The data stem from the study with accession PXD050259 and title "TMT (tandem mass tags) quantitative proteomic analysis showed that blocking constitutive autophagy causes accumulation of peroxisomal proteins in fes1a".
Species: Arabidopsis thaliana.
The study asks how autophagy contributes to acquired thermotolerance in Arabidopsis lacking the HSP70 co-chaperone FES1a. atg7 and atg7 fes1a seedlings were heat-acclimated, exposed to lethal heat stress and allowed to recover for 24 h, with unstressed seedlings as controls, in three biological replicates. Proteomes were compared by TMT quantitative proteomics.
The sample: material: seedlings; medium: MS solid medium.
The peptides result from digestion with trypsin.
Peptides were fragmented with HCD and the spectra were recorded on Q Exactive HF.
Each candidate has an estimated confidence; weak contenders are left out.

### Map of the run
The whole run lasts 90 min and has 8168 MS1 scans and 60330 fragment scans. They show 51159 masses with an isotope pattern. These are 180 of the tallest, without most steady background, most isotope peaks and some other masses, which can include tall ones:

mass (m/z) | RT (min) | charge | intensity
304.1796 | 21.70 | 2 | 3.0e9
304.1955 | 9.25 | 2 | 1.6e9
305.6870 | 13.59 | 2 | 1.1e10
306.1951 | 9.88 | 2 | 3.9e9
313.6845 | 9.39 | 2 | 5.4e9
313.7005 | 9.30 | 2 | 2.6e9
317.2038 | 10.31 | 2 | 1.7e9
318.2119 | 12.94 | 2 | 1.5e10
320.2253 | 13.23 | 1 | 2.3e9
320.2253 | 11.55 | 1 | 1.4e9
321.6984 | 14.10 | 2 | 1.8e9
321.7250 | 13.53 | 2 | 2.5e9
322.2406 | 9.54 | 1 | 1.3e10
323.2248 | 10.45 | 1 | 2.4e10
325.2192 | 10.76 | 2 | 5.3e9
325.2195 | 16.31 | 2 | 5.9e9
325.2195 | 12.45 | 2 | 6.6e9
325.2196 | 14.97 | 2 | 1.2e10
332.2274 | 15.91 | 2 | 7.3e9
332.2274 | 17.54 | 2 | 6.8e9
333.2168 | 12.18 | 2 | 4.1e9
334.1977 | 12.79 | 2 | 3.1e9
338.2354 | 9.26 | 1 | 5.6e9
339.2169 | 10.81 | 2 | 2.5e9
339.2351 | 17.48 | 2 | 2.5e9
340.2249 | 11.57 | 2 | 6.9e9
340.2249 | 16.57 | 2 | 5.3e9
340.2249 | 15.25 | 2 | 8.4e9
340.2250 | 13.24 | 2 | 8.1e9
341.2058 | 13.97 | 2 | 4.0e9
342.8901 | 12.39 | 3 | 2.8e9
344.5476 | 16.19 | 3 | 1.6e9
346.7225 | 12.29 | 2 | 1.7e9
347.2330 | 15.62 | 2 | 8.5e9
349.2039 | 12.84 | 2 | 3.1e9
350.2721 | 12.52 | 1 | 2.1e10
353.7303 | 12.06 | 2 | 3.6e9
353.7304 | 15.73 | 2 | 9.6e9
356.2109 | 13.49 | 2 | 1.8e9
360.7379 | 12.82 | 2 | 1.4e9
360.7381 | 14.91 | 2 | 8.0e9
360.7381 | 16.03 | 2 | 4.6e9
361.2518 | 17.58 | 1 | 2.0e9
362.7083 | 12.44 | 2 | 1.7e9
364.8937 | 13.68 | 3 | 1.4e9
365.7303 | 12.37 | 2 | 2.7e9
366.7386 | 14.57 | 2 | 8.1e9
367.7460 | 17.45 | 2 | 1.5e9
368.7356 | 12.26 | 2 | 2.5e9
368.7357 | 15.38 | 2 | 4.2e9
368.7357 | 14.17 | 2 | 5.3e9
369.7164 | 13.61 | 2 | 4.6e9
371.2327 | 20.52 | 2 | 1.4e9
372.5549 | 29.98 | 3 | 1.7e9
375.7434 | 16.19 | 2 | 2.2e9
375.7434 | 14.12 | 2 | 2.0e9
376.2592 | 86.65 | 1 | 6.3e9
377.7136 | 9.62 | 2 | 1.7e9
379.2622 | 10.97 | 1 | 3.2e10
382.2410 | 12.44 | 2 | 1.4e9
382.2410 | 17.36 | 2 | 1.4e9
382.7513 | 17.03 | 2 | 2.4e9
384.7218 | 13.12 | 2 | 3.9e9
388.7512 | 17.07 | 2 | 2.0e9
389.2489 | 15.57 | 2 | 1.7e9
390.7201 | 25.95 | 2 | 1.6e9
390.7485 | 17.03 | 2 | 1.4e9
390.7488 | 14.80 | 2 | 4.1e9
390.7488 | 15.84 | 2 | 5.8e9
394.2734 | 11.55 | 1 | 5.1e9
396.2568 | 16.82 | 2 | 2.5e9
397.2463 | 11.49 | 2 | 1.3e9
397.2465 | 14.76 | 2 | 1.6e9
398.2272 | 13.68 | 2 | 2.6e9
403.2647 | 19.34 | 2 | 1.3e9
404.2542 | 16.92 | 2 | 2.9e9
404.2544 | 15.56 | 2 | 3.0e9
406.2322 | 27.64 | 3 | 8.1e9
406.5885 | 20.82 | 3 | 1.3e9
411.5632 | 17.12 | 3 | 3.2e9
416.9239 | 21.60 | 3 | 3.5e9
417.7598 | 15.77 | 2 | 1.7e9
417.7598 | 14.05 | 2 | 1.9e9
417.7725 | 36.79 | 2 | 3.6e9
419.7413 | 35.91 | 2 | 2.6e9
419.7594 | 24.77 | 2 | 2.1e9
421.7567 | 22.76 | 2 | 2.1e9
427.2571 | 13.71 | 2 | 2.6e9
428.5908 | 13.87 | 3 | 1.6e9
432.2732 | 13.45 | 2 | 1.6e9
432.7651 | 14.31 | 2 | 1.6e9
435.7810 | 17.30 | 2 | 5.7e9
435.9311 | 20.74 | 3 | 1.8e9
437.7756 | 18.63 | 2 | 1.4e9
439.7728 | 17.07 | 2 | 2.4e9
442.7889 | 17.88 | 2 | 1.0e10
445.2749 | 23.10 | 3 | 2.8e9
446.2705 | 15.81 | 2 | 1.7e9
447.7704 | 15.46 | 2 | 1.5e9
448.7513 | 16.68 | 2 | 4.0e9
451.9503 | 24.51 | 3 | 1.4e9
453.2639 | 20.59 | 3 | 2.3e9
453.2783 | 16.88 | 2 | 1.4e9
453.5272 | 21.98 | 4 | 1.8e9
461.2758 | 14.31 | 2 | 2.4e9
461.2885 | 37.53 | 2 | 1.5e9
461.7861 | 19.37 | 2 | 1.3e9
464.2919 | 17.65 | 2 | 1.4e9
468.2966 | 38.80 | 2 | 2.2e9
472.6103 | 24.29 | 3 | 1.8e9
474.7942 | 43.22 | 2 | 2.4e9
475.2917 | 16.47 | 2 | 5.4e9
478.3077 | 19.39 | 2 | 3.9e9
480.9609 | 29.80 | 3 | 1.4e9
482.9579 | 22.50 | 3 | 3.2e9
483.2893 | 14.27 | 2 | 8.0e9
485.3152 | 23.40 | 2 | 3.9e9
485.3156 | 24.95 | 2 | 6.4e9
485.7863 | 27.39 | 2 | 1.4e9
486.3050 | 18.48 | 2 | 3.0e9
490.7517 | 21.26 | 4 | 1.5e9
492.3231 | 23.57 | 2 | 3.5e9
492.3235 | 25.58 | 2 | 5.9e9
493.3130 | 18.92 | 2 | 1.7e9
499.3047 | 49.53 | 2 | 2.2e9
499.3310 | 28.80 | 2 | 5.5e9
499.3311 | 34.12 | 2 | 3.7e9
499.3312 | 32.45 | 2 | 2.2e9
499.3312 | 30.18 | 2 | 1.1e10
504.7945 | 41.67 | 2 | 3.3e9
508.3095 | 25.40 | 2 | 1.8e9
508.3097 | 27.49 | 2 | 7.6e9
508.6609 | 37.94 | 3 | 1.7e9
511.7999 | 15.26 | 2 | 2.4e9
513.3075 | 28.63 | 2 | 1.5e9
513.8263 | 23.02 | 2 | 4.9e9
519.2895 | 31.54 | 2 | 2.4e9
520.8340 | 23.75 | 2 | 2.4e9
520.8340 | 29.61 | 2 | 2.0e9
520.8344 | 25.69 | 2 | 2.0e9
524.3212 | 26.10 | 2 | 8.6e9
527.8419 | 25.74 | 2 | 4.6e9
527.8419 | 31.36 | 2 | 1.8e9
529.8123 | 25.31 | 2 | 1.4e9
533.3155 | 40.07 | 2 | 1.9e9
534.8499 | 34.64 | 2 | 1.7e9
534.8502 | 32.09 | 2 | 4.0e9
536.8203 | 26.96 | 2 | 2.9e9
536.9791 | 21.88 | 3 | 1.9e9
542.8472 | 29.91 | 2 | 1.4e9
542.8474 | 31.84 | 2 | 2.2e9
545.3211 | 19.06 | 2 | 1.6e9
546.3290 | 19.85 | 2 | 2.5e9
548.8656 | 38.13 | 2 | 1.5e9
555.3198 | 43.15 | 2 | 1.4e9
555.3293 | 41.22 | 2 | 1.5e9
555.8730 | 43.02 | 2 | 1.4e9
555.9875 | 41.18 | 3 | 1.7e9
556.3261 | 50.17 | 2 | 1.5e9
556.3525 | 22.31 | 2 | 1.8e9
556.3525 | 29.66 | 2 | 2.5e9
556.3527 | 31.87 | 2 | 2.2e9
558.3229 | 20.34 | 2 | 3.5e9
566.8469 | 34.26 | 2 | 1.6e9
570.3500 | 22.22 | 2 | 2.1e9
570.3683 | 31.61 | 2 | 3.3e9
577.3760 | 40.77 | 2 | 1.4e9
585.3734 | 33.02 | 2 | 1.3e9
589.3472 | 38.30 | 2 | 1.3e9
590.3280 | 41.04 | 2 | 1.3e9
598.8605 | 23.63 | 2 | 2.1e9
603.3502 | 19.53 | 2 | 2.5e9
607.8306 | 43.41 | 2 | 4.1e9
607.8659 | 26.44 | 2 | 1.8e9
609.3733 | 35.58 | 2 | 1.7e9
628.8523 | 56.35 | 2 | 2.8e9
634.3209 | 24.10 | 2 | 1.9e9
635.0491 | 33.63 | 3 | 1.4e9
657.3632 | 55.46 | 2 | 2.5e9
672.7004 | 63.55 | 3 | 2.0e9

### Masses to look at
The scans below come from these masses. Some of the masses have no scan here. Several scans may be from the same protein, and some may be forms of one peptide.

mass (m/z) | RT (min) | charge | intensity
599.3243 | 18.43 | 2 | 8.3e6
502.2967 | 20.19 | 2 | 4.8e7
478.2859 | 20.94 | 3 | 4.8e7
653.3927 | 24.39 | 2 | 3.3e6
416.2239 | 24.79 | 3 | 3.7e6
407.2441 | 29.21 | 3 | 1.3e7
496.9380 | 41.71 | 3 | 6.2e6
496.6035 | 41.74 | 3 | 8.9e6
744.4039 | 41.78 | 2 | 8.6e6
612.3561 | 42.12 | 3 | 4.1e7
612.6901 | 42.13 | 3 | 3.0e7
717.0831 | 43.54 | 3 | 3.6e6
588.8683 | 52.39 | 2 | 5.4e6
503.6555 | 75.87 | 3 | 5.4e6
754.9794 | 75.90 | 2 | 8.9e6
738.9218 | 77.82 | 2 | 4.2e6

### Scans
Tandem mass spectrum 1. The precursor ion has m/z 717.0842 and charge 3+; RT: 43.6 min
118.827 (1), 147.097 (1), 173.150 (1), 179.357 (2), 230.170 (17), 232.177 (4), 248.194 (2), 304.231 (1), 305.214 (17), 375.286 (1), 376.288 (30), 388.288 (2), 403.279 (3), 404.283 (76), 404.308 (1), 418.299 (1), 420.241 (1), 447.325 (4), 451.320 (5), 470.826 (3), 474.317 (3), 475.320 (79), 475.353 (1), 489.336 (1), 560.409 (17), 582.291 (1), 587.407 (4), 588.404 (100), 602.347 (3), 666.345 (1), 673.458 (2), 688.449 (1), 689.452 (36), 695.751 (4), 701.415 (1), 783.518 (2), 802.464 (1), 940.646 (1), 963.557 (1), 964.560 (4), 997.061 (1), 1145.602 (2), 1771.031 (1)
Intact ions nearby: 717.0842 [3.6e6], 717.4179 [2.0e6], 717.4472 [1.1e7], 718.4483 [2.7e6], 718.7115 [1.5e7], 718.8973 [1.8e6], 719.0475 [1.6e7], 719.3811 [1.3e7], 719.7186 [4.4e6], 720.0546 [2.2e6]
Best hit: (tmtpro)-VM(ox)DVTVEDGK(tmtpro)K(tmtpro) 90%
Source protein: D-amino-acid transaminase, chloroplastic (DAAT, Q8L493)
Peak labels: tag ion = 305.214 | a1 = 376.288 | b1 = 404.283 | y1 = 451.320 | y3^2 = 470.826 | b3-64 = 602.347 | b3 = 666.345 | precursor-64^3 = 695.751 | b4-64 = 701.415 | b5-64 = 802.464 | y3 = 940.646 | b8-64 = 1145.602

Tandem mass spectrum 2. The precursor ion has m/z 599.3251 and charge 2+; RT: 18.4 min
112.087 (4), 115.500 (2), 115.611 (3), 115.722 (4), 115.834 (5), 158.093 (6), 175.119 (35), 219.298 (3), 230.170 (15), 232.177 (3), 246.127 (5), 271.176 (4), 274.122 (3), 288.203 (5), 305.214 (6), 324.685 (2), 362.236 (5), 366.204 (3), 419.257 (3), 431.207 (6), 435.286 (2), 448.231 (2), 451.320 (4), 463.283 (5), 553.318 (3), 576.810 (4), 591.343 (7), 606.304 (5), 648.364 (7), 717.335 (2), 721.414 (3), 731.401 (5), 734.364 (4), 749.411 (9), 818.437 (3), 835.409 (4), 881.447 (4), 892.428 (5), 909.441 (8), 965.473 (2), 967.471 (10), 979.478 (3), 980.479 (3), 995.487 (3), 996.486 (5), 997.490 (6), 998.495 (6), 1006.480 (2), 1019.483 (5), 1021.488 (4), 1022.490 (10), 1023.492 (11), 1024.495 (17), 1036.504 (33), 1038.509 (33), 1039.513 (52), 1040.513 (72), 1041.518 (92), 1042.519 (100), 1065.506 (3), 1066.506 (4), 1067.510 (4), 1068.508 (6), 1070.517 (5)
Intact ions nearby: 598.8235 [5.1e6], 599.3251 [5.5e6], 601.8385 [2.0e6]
Best hit: (tmtpro)-GTQGTC(cam)IR selected as M+1 99%
Source protein: DNA gyrase subunit B, chloroplastic (GYRBC, Q9SS38)
Peak labels: imm R-17 = 112.087 | y1-17 = 158.093 | y1 = 175.119 | y2-17 = 271.176 | y2 = 288.203 | tag ion = 305.214 | b1 = 362.236 | y3-17 = 431.207 | a2 = 435.286 | y3 = 448.231 | b2 = 463.283 | b3 = 591.343 | y5 = 606.304 | b4 = 648.364 | y6-17 = 717.335 | a5 = 721.414 | b5-18 = 731.401 | y6 = 734.364 | b5 = 749.411 | y7 = 835.409 | a6 = 881.447 | b6 = 909.441

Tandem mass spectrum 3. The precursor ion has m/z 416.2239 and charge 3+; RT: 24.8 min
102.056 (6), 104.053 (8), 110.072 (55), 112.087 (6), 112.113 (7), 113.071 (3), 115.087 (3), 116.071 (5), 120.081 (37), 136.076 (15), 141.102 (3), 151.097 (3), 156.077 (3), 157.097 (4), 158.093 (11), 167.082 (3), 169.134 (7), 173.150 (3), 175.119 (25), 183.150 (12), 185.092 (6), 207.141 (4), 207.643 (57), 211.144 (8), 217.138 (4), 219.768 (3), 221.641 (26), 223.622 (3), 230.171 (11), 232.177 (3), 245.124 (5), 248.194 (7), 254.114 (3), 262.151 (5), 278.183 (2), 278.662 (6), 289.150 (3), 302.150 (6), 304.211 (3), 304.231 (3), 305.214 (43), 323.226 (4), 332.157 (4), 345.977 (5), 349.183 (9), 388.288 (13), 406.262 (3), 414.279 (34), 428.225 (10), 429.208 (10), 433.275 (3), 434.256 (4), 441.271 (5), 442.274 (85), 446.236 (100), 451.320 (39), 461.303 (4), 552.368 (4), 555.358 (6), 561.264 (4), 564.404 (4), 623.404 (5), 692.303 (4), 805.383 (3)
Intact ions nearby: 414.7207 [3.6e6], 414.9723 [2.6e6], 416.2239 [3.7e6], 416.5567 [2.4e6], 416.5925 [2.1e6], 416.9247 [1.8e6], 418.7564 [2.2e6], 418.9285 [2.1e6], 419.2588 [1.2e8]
Best hit: (tmtpro)-HLMDPSSR 99%
Source protein: Flap endonuclease 1 (FEN1, O65251)
Peak labels: imm M = 104.053 | imm H = 110.072 | imm R-17 = 112.087 | int. PS-28 = 157.097 | y1-17 = 158.093 | int. PS-18 = 167.082 | y1 = 175.119 | int. PS = 185.092 | b1^2 = 221.641 | y4^2 = 223.622 | y2-17 = 245.124 | y2 = 262.151 | b2^2 = 278.183 | tag ion = 305.214 | y3-17 = 332.157 | y3 = 349.183 | a1 = 414.279 | y4-18 = 428.225 | y4-17 = 429.208 | b1 = 442.274 | y4 = 446.236 | b2 = 555.358 | y5 = 561.264 | y6 = 692.303 | y7 = 805.383

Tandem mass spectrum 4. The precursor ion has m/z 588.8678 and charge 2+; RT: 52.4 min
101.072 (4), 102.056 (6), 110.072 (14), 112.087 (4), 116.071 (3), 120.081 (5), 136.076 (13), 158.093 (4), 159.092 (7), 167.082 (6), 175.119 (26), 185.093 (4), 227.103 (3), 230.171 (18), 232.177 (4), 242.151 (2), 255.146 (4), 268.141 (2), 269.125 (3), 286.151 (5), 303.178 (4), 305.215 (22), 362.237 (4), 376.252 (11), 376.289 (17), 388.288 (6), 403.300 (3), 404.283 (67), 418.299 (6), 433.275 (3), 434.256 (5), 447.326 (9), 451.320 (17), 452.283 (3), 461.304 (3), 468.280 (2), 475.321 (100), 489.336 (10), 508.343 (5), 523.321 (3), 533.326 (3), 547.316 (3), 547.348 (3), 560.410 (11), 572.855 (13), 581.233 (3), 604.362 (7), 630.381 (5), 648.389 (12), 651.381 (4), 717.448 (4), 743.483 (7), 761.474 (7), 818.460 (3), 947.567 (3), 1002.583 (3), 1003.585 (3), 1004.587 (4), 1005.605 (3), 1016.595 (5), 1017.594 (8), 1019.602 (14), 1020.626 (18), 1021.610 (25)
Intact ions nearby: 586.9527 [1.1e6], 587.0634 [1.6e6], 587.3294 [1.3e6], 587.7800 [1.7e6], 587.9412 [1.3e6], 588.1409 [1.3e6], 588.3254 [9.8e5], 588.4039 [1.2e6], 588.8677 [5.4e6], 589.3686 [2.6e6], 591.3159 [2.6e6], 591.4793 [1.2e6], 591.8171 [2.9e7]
Best hit: (tmtpro)-ELTIIQR 90%
Source protein: Small ribosomal subunit protein uS4m (RPS4, Q31708)
Peak labels: imm Q = 101.072 | imm E = 102.056 | imm R-17 = 112.087 | y1-17 = 158.093 | y1 = 175.119 | y2-17 = 286.151 | y2 = 303.178 | tag ion = 305.215 | b1 = 434.256 | b2 = 547.348 | b3 = 648.389 | y6 = 743.483 | b4 = 761.474

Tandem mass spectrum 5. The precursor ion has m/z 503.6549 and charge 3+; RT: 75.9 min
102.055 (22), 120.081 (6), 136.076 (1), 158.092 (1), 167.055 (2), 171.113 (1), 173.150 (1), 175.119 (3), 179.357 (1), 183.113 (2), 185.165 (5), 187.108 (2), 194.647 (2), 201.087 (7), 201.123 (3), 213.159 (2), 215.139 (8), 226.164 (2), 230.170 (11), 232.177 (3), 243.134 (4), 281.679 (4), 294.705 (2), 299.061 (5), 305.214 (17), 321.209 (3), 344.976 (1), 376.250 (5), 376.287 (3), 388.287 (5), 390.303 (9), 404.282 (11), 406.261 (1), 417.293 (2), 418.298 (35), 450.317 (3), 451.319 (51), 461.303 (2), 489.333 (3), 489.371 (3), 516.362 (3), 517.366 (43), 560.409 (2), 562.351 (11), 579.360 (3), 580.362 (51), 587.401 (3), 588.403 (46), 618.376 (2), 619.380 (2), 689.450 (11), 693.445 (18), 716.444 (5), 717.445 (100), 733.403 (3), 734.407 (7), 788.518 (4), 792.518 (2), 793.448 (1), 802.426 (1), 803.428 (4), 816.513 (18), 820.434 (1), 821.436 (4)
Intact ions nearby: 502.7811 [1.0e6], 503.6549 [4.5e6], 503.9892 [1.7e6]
Best hit: (tmtpro)-LVAEVLEK(tmtpro) 99%
Source protein: Aldehyde dehydrogenase family 7 member B4 (ALDH7B4, Q9SYG7)
Peak labels: imm E = 102.055 | int. VA = 171.113 | int. VL-28 = 185.165 | int. AE = 201.087 | int. VL = 213.159 | int. LE-28 = 215.139 | y1^2 = 226.164 | int. LE = 243.134 | y2-18^2 = 281.679 | tag ion = 305.214 | a1 = 390.303 | b1 = 418.298 | y1 = 451.319 | a2 = 489.371 | b2 = 517.366 | a3 = 560.409 | y2-18 = 562.351 | y2 = 580.362 | b3 = 588.403 | a4 = 689.450 | y3 = 693.445 | b4 = 717.445 | a5 = 788.518 | y4 = 792.518 | b5 = 816.513

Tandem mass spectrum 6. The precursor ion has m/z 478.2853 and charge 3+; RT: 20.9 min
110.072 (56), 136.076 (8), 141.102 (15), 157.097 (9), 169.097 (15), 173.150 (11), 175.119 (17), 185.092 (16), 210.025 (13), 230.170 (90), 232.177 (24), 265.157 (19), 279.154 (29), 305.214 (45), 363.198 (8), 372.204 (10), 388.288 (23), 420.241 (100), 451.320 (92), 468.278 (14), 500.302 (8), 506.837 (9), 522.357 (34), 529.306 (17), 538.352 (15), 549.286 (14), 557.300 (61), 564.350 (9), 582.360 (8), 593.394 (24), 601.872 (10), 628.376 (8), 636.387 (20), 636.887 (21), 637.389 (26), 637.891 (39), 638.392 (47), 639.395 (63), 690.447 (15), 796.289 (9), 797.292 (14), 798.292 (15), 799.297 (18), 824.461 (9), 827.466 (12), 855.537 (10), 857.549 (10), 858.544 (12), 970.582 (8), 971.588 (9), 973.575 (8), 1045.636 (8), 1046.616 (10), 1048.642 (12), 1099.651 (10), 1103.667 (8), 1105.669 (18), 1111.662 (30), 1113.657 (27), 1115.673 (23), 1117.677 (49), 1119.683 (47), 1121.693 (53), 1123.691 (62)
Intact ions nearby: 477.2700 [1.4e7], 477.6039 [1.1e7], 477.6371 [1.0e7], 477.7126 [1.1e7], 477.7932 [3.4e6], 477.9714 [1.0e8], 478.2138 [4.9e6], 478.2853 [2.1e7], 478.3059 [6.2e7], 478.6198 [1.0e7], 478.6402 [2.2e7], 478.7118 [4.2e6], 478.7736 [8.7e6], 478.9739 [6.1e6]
Best hit: (tmtpro)-DHVSPAAK(tmtpro) 99%
Source protein: Red chlorophyll catabolite reductase, chloroplastic (RCCR, Q8LDU4)
Peak labels: imm H = 110.072 | b2^2 = 279.154 | tag ion = 305.214 | b4-18^2 = 363.198 | b4^2 = 372.204 | b1 = 420.241 | y1 = 451.320 | y2 = 522.357 | a2 = 529.306 | b2 = 557.300 | y3 = 593.394 | a3 = 628.376 | y4 = 690.447 | y6-18 = 858.544

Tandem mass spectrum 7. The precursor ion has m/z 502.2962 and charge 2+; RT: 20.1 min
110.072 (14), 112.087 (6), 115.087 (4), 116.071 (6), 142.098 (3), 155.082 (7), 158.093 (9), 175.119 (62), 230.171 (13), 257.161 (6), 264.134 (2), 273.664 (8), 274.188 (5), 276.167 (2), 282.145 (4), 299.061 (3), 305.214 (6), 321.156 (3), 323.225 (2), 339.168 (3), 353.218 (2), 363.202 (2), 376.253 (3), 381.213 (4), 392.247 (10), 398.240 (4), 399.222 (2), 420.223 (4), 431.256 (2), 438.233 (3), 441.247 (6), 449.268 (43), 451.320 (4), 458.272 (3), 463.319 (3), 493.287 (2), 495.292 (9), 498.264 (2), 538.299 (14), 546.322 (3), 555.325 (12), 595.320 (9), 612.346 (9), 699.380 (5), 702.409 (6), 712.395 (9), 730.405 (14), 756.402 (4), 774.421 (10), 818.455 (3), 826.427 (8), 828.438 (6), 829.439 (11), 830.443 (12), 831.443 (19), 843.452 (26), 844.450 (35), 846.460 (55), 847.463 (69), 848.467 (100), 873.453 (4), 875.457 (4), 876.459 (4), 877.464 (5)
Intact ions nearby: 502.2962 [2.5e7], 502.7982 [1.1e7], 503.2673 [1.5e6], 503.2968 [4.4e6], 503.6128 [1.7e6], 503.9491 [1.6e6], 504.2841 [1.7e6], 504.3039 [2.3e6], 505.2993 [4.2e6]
Best hit: (tmtpro)-SGPPSVR 95%
Source protein: D-amino-acid transaminase, chloroplastic (DAAT, Q8L493)
Peak labels: imm R-17 = 112.087 | y1-17 = 158.093 | y1 = 175.119 | y2-17 = 257.161 | int. PPS-18 = 264.134 | y2 = 274.188 | int. PPS = 282.145 | tag ion = 305.214 | int. GPPS = 339.168 | int. PPSV = 381.213 | b1 = 392.247 | b2-18 = 431.256 | y4-17 = 441.247 | b2 = 449.268 | y4 = 458.272 | precursor-18^2 = 493.287 | y5-17 = 538.299 | b3 = 546.322 | y5 = 555.325 | y6-17 = 595.320 | y6 = 612.346 | a5 = 702.409 | b5-18 = 712.395 | b5 = 730.405

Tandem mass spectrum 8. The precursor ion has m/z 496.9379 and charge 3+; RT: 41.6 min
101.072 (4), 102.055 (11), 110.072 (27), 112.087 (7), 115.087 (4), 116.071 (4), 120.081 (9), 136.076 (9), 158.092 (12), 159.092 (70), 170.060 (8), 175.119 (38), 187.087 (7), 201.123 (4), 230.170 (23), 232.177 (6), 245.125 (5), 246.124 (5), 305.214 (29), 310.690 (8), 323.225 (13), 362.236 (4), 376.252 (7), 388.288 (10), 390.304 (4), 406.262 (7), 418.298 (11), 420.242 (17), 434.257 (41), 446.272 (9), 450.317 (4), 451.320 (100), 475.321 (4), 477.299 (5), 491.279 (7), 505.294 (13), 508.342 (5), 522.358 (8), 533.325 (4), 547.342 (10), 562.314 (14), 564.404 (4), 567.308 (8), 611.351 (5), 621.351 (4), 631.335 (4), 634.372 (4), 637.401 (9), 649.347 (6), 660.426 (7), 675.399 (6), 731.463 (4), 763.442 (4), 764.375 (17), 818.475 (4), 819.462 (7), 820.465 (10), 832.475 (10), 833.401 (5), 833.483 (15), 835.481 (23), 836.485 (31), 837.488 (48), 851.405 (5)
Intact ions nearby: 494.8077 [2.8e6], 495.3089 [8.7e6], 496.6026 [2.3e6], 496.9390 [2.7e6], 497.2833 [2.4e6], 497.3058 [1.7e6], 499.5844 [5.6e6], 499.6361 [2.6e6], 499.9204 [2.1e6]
Best hit: (tmtpro)-EAGSDSWK(tmtpro) selected as M+1 99%
Source protein: Aldehyde dehydrogenase family 7 member B4 (ALDH7B4, Q9SYG7)
Peak labels: imm E = 102.055 | imm W = 159.092 | tag ion = 305.214 | y2-17^2 = 310.690 | a1 = 406.262 | b1 = 434.257 | y1 = 451.320 | a2 = 477.299 | b2 = 505.294 | b3 = 562.314 | a4 = 621.351 | b4-18 = 631.335 | y2 = 637.401 | b4 = 649.347 | b5 = 764.375 | b6-18 = 833.401 | b6 = 851.405

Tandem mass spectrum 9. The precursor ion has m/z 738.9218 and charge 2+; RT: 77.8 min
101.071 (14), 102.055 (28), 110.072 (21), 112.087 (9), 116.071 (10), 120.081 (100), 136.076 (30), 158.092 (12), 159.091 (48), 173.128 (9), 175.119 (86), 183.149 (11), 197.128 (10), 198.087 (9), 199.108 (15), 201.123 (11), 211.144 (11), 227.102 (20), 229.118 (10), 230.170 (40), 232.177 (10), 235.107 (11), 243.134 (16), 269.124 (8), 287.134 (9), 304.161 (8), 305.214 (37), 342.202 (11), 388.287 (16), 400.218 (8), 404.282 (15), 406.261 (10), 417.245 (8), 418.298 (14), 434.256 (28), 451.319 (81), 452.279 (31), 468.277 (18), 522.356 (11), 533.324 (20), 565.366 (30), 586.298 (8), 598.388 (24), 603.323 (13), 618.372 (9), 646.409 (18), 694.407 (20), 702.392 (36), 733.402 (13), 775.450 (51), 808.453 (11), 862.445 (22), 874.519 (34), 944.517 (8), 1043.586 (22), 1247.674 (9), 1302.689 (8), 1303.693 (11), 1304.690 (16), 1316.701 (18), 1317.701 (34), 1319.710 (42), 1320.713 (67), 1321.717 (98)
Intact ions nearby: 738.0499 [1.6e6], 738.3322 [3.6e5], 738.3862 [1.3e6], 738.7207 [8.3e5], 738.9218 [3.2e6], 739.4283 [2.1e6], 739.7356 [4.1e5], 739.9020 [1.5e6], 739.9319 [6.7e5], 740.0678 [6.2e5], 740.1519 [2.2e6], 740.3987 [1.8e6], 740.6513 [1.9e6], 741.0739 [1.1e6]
Best hit: (tmtpro)-EVLEVWLER 99%
Source protein: Red chlorophyll catabolite reductase, chloroplastic (RCCR, Q8LDU4)
Peak labels: imm E = 102.055 | imm R-17 = 112.087 | y1-17 = 158.092 | imm W = 159.091 | y1 = 175.119 | y2-17 = 287.134 | y2 = 304.161 | tag ion = 305.214 | int. VLE = 342.202 | y3-17 = 400.218 | a1 = 406.261 | y3 = 417.245 | b1 = 434.256 | b2 = 533.324 | y4-17 = 586.298 | y4 = 603.323 | b3 = 646.409 | y5 = 702.392 | b4 = 775.450 | b5 = 874.519 | y7 = 944.517 | y8 = 1043.586

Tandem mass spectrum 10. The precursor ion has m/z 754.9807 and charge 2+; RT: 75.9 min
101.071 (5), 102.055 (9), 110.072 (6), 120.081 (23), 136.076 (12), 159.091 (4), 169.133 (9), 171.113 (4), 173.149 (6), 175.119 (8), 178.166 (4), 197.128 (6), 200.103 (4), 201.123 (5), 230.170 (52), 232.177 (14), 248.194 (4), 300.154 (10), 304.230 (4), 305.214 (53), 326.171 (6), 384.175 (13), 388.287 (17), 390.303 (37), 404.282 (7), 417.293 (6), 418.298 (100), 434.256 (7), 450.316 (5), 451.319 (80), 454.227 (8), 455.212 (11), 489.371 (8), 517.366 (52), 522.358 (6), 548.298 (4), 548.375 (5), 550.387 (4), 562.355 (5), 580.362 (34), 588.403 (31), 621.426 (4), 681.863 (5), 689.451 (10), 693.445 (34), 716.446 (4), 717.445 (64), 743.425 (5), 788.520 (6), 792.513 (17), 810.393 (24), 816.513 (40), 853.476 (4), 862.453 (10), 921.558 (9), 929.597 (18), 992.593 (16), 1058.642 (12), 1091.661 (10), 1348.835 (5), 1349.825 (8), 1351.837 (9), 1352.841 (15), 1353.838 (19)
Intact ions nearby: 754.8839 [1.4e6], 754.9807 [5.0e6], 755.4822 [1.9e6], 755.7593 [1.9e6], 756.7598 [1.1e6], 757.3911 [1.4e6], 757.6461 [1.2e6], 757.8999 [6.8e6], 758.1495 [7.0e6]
Same neutral mass as scan 5, in a different charge state and at about the same time. The peaks in common include scan 5's b2, b3, b4, b5, y1, y2, y3 and y4.
Best hit: (tmtpro)-LVAEVLEK(tmtpro) 99%
Source protein: Aldehyde dehydrogenase family 7 member B4 (ALDH7B4, Q9SYG7)
Peak labels: imm E = 102.055 | int. VA = 171.113 | int. VAE = 300.154 | tag ion = 305.214 | a1 = 390.303 | b1 = 418.298 | y1 = 451.319 | a2 = 489.371 | b2 = 517.366 | y2-18 = 562.355 | y2 = 580.362 | b3 = 588.403 | a4 = 689.451 | y3 = 693.445 | b4 = 717.445 | a5 = 788.520 | y4 = 792.513 | b5 = 816.513 | y5 = 921.558 | b6 = 929.597 | y6 = 992.593 | b7 = 1058.642 | y7 = 1091.661

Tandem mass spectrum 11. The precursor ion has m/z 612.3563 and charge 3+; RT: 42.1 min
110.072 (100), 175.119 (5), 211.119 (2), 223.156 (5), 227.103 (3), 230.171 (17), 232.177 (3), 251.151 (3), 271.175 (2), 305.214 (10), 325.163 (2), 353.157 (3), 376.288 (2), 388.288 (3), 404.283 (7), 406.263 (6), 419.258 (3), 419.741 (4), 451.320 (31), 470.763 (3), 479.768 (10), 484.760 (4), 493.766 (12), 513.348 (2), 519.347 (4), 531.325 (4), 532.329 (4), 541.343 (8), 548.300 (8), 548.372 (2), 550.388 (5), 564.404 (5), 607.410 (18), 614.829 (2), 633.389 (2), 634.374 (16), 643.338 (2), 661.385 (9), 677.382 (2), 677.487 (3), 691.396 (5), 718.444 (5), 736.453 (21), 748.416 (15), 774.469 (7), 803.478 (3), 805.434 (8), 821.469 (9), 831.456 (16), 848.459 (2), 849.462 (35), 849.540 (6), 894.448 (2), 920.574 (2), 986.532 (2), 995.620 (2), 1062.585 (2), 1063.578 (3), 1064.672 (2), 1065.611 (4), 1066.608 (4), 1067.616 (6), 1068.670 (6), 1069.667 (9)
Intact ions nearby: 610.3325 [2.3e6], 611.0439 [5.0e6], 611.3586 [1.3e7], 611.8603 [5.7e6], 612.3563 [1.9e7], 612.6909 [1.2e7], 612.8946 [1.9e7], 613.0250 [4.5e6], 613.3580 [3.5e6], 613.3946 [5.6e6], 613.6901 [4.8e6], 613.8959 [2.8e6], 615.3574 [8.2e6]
Best hit: (tmtpro)-TIDGGTHIEGVK(tmtpro) 99%
Source protein: DNA gyrase subunit B, chloroplastic (GYRBC, Q9SS38) (or a close relative)
Peak labels: imm H = 110.072 | int. HI-28 = 223.156 | int. HI = 251.151 | tag ion = 305.214 | int. GGTH = 353.157 | b1 = 406.263 | y1 = 451.320 | b7-18^2 = 484.760 | b7^2 = 493.766 | b2 = 519.347 | y2 = 550.388 | y3 = 607.410 | b9^2 = 614.829 | b3 = 634.374 | b10^2 = 643.338 | b4 = 691.396 | y4-18 = 718.444 | y4 = 736.453 | b5 = 748.416 | a6 = 821.469 | b6-18 = 831.456 | b6 = 849.462 | y5 = 849.540 | b7 = 986.532

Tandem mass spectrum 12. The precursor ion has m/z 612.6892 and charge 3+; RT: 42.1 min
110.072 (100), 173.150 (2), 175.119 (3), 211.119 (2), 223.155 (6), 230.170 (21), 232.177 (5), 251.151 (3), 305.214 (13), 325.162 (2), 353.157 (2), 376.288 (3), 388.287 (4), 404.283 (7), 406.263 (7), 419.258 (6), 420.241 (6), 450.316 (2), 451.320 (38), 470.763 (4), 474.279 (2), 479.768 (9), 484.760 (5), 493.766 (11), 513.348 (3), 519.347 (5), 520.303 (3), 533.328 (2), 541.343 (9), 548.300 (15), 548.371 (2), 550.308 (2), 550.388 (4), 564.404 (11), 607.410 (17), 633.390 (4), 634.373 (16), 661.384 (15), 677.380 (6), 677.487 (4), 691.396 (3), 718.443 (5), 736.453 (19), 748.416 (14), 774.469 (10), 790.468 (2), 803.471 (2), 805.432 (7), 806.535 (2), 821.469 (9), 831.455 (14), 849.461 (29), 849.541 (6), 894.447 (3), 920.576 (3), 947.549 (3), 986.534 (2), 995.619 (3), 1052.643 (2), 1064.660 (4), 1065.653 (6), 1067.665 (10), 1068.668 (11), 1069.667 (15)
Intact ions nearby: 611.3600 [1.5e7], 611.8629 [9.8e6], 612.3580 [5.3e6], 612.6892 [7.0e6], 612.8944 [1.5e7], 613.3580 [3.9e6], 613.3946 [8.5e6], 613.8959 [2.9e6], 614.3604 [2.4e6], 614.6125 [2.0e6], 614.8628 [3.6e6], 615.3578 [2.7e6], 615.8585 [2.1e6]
Best hit: (tmtpro)-TIDGGTHIEGVK(tmtpro) selected as M+1 99%
Source protein: DNA gyrase subunit B, chloroplastic (GYRBC, Q9SS38) (or a close relative)
Peak labels: imm H = 110.072 | int. HI-28 = 223.155 | int. HI = 251.151 | tag ion = 305.214 | int. GGTH = 353.157 | b1 = 406.263 | y1 = 451.320 | b7-18^2 = 484.760 | b7^2 = 493.766 | b2 = 519.347 | b8^2 = 550.308 | y2 = 550.388 | y3 = 607.410 | b3 = 634.373 | b4 = 691.396 | y4-18 = 718.443 | y4 = 736.453 | b5 = 748.416 | a6 = 821.469 | b6-18 = 831.455 | b6 = 849.461 | y5 = 849.541

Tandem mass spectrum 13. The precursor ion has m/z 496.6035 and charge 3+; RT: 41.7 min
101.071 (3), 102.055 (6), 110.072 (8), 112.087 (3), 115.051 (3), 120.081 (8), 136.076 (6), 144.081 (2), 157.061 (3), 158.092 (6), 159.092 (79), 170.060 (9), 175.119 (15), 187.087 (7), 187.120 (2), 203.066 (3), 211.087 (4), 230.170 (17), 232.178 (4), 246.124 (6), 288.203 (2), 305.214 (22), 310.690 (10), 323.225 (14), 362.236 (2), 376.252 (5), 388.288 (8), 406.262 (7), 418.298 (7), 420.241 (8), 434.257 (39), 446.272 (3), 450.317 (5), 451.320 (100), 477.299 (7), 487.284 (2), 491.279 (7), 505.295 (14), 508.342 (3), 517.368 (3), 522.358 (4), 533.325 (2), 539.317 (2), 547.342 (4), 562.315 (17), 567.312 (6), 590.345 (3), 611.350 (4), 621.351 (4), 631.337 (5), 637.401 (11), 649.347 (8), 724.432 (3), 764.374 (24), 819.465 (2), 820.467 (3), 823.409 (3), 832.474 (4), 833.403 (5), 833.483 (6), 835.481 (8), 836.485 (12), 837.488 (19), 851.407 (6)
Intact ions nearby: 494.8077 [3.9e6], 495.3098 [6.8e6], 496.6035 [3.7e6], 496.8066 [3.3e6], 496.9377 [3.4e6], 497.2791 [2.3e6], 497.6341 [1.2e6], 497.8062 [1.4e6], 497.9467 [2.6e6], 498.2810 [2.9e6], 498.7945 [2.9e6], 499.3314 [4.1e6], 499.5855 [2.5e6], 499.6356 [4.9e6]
Best hit: (tmtpro)-EAGSDSWK(tmtpro) 99%
Source protein: Aldehyde dehydrogenase family 7 member B4 (ALDH7B4, Q9SYG7)
Peak labels: imm E = 102.055 | imm W = 159.092 | int. SD = 203.066 | tag ion = 305.214 | y2-17^2 = 310.690 | a1 = 406.262 | b1 = 434.257 | y1 = 451.320 | a2 = 477.299 | b2-18 = 487.284 | b2 = 505.295 | b3 = 562.315 | a4 = 621.351 | b4-18 = 631.337 | y2 = 637.401 | b4 = 649.347 | y3 = 724.432 | b5 = 764.374 | a6 = 823.409 | b6-18 = 833.403 | b6 = 851.407

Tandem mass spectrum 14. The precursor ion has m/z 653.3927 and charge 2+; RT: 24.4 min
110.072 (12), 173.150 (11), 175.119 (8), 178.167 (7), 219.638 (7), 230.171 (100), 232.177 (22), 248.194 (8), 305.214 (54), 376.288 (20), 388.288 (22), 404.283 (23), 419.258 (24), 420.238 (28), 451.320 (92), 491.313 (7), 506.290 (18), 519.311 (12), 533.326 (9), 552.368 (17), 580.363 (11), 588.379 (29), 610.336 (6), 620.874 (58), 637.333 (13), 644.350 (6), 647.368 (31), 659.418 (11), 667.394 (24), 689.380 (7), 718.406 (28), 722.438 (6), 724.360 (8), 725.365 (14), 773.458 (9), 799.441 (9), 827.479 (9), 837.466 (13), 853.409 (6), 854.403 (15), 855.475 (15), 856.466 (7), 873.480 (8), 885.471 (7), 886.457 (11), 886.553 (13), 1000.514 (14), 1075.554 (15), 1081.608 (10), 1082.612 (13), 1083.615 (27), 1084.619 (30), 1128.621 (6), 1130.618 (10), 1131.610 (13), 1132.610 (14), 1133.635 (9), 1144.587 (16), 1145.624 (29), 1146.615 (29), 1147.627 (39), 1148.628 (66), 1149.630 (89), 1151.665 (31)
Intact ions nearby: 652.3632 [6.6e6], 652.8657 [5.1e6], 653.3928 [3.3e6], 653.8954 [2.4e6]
Best hit: no confident match

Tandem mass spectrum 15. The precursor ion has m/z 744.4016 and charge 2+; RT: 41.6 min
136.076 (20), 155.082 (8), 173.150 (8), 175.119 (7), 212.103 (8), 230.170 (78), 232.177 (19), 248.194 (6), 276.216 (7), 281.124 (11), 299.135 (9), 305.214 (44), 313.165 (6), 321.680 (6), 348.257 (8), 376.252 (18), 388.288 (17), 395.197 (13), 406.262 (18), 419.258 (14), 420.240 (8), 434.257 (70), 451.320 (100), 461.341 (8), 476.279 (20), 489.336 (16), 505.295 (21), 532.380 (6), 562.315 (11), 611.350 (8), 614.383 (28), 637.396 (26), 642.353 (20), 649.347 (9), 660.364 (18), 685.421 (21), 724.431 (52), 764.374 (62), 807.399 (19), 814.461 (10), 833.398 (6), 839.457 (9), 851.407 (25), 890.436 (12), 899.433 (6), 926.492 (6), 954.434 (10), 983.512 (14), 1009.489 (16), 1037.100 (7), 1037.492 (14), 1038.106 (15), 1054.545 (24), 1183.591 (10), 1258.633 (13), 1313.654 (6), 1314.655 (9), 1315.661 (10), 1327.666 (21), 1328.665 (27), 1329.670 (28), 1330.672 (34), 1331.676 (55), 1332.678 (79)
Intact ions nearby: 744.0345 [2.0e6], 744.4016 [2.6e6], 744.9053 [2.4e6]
The same neutral mass as scan 13, in a different charge state and at about the same time. Recurring here: scan 13's b2, b3, b4, b5, b6, y1, y2 and y3.
Best hit: (tmtpro)-EAGSDSWK(tmtpro) 99%
Source protein: Aldehyde dehydrogenase family 7 member B4 (ALDH7B4, Q9SYG7)
Peak labels: tag ion = 305.214 | a1 = 406.262 | b1 = 434.257 | y1 = 451.320 | b2 = 505.295 | b3 = 562.315 | y2 = 637.396 | b4 = 649.347 | y3 = 724.431 | b5 = 764.374 | b6-18 = 833.398 | y4 = 839.457 | b6 = 851.407 | y5 = 926.492 | y6 = 983.512 | a7 = 1009.489 | b7 = 1037.492 | y7 = 1054.545

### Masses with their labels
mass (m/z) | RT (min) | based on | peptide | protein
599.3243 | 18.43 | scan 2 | (tmtpro)-GTQGTC(cam)IR selected as M+1 | GYRBC
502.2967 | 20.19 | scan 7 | (tmtpro)-SGPPSVR | DAAT
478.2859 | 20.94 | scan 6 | (tmtpro)-DHVSPAAK(tmtpro) | RCCR
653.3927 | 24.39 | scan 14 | not assigned | -
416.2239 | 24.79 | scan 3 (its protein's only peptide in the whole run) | (tmtpro)-HLMDPSSR | FEN1 (rests on one peptide)
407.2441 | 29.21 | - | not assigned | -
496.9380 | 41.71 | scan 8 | (tmtpro)-EAGSDSWK(tmtpro) selected as M+1 | ALDH7B4
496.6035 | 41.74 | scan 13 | (tmtpro)-EAGSDSWK(tmtpro) | ALDH7B4
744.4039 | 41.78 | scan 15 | (tmtpro)-EAGSDSWK(tmtpro) | ALDH7B4
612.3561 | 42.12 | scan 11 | (tmtpro)-TIDGGTHIEGVK(tmtpro) | GYRBC (or a close relative)
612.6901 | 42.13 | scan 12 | (tmtpro)-TIDGGTHIEGVK(tmtpro) selected as M+1 | GYRBC (or a close relative)
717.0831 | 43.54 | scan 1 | (tmtpro)-VM(ox)DVTVEDGK(tmtpro)K(tmtpro) | DAAT
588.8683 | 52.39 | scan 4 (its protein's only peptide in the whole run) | (tmtpro)-ELTIIQR | RPS4 (rests on one peptide)
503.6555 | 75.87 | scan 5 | (tmtpro)-LVAEVLEK(tmtpro) | ALDH7B4
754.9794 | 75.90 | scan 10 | (tmtpro)-LVAEVLEK(tmtpro) | ALDH7B4
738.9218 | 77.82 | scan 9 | (tmtpro)-EVLEVWLER | RCCR

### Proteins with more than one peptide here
- Scans 1 and 7: 2 peptides of D-amino-acid transaminase, chloroplastic (DAAT, Q8L493). These scans cover residues 306-316 and 362-368 of its 373 residues.
- Scans 2, 11 and 12: 2 peptides of DNA gyrase subunit B, chloroplastic (GYRBC, Q9SS38). These scans cover residues 250-257 and 368-379 of its 730 residues. 1 of the peptides could also come from a close relative.
- Scans 5, 8, 10, 13 and 15: 2 peptides of Aldehyde dehydrogenase family 7 member B4 (ALDH7B4, Q9SYG7). These scans cover residues 203-210 and 476-483 of its 508 residues.
- Scans 6 and 9: 2 peptides of Red chlorophyll catabolite reductase, chloroplastic (RCCR, Q8LDU4). These scans cover residues 241-257 of its 319 residues.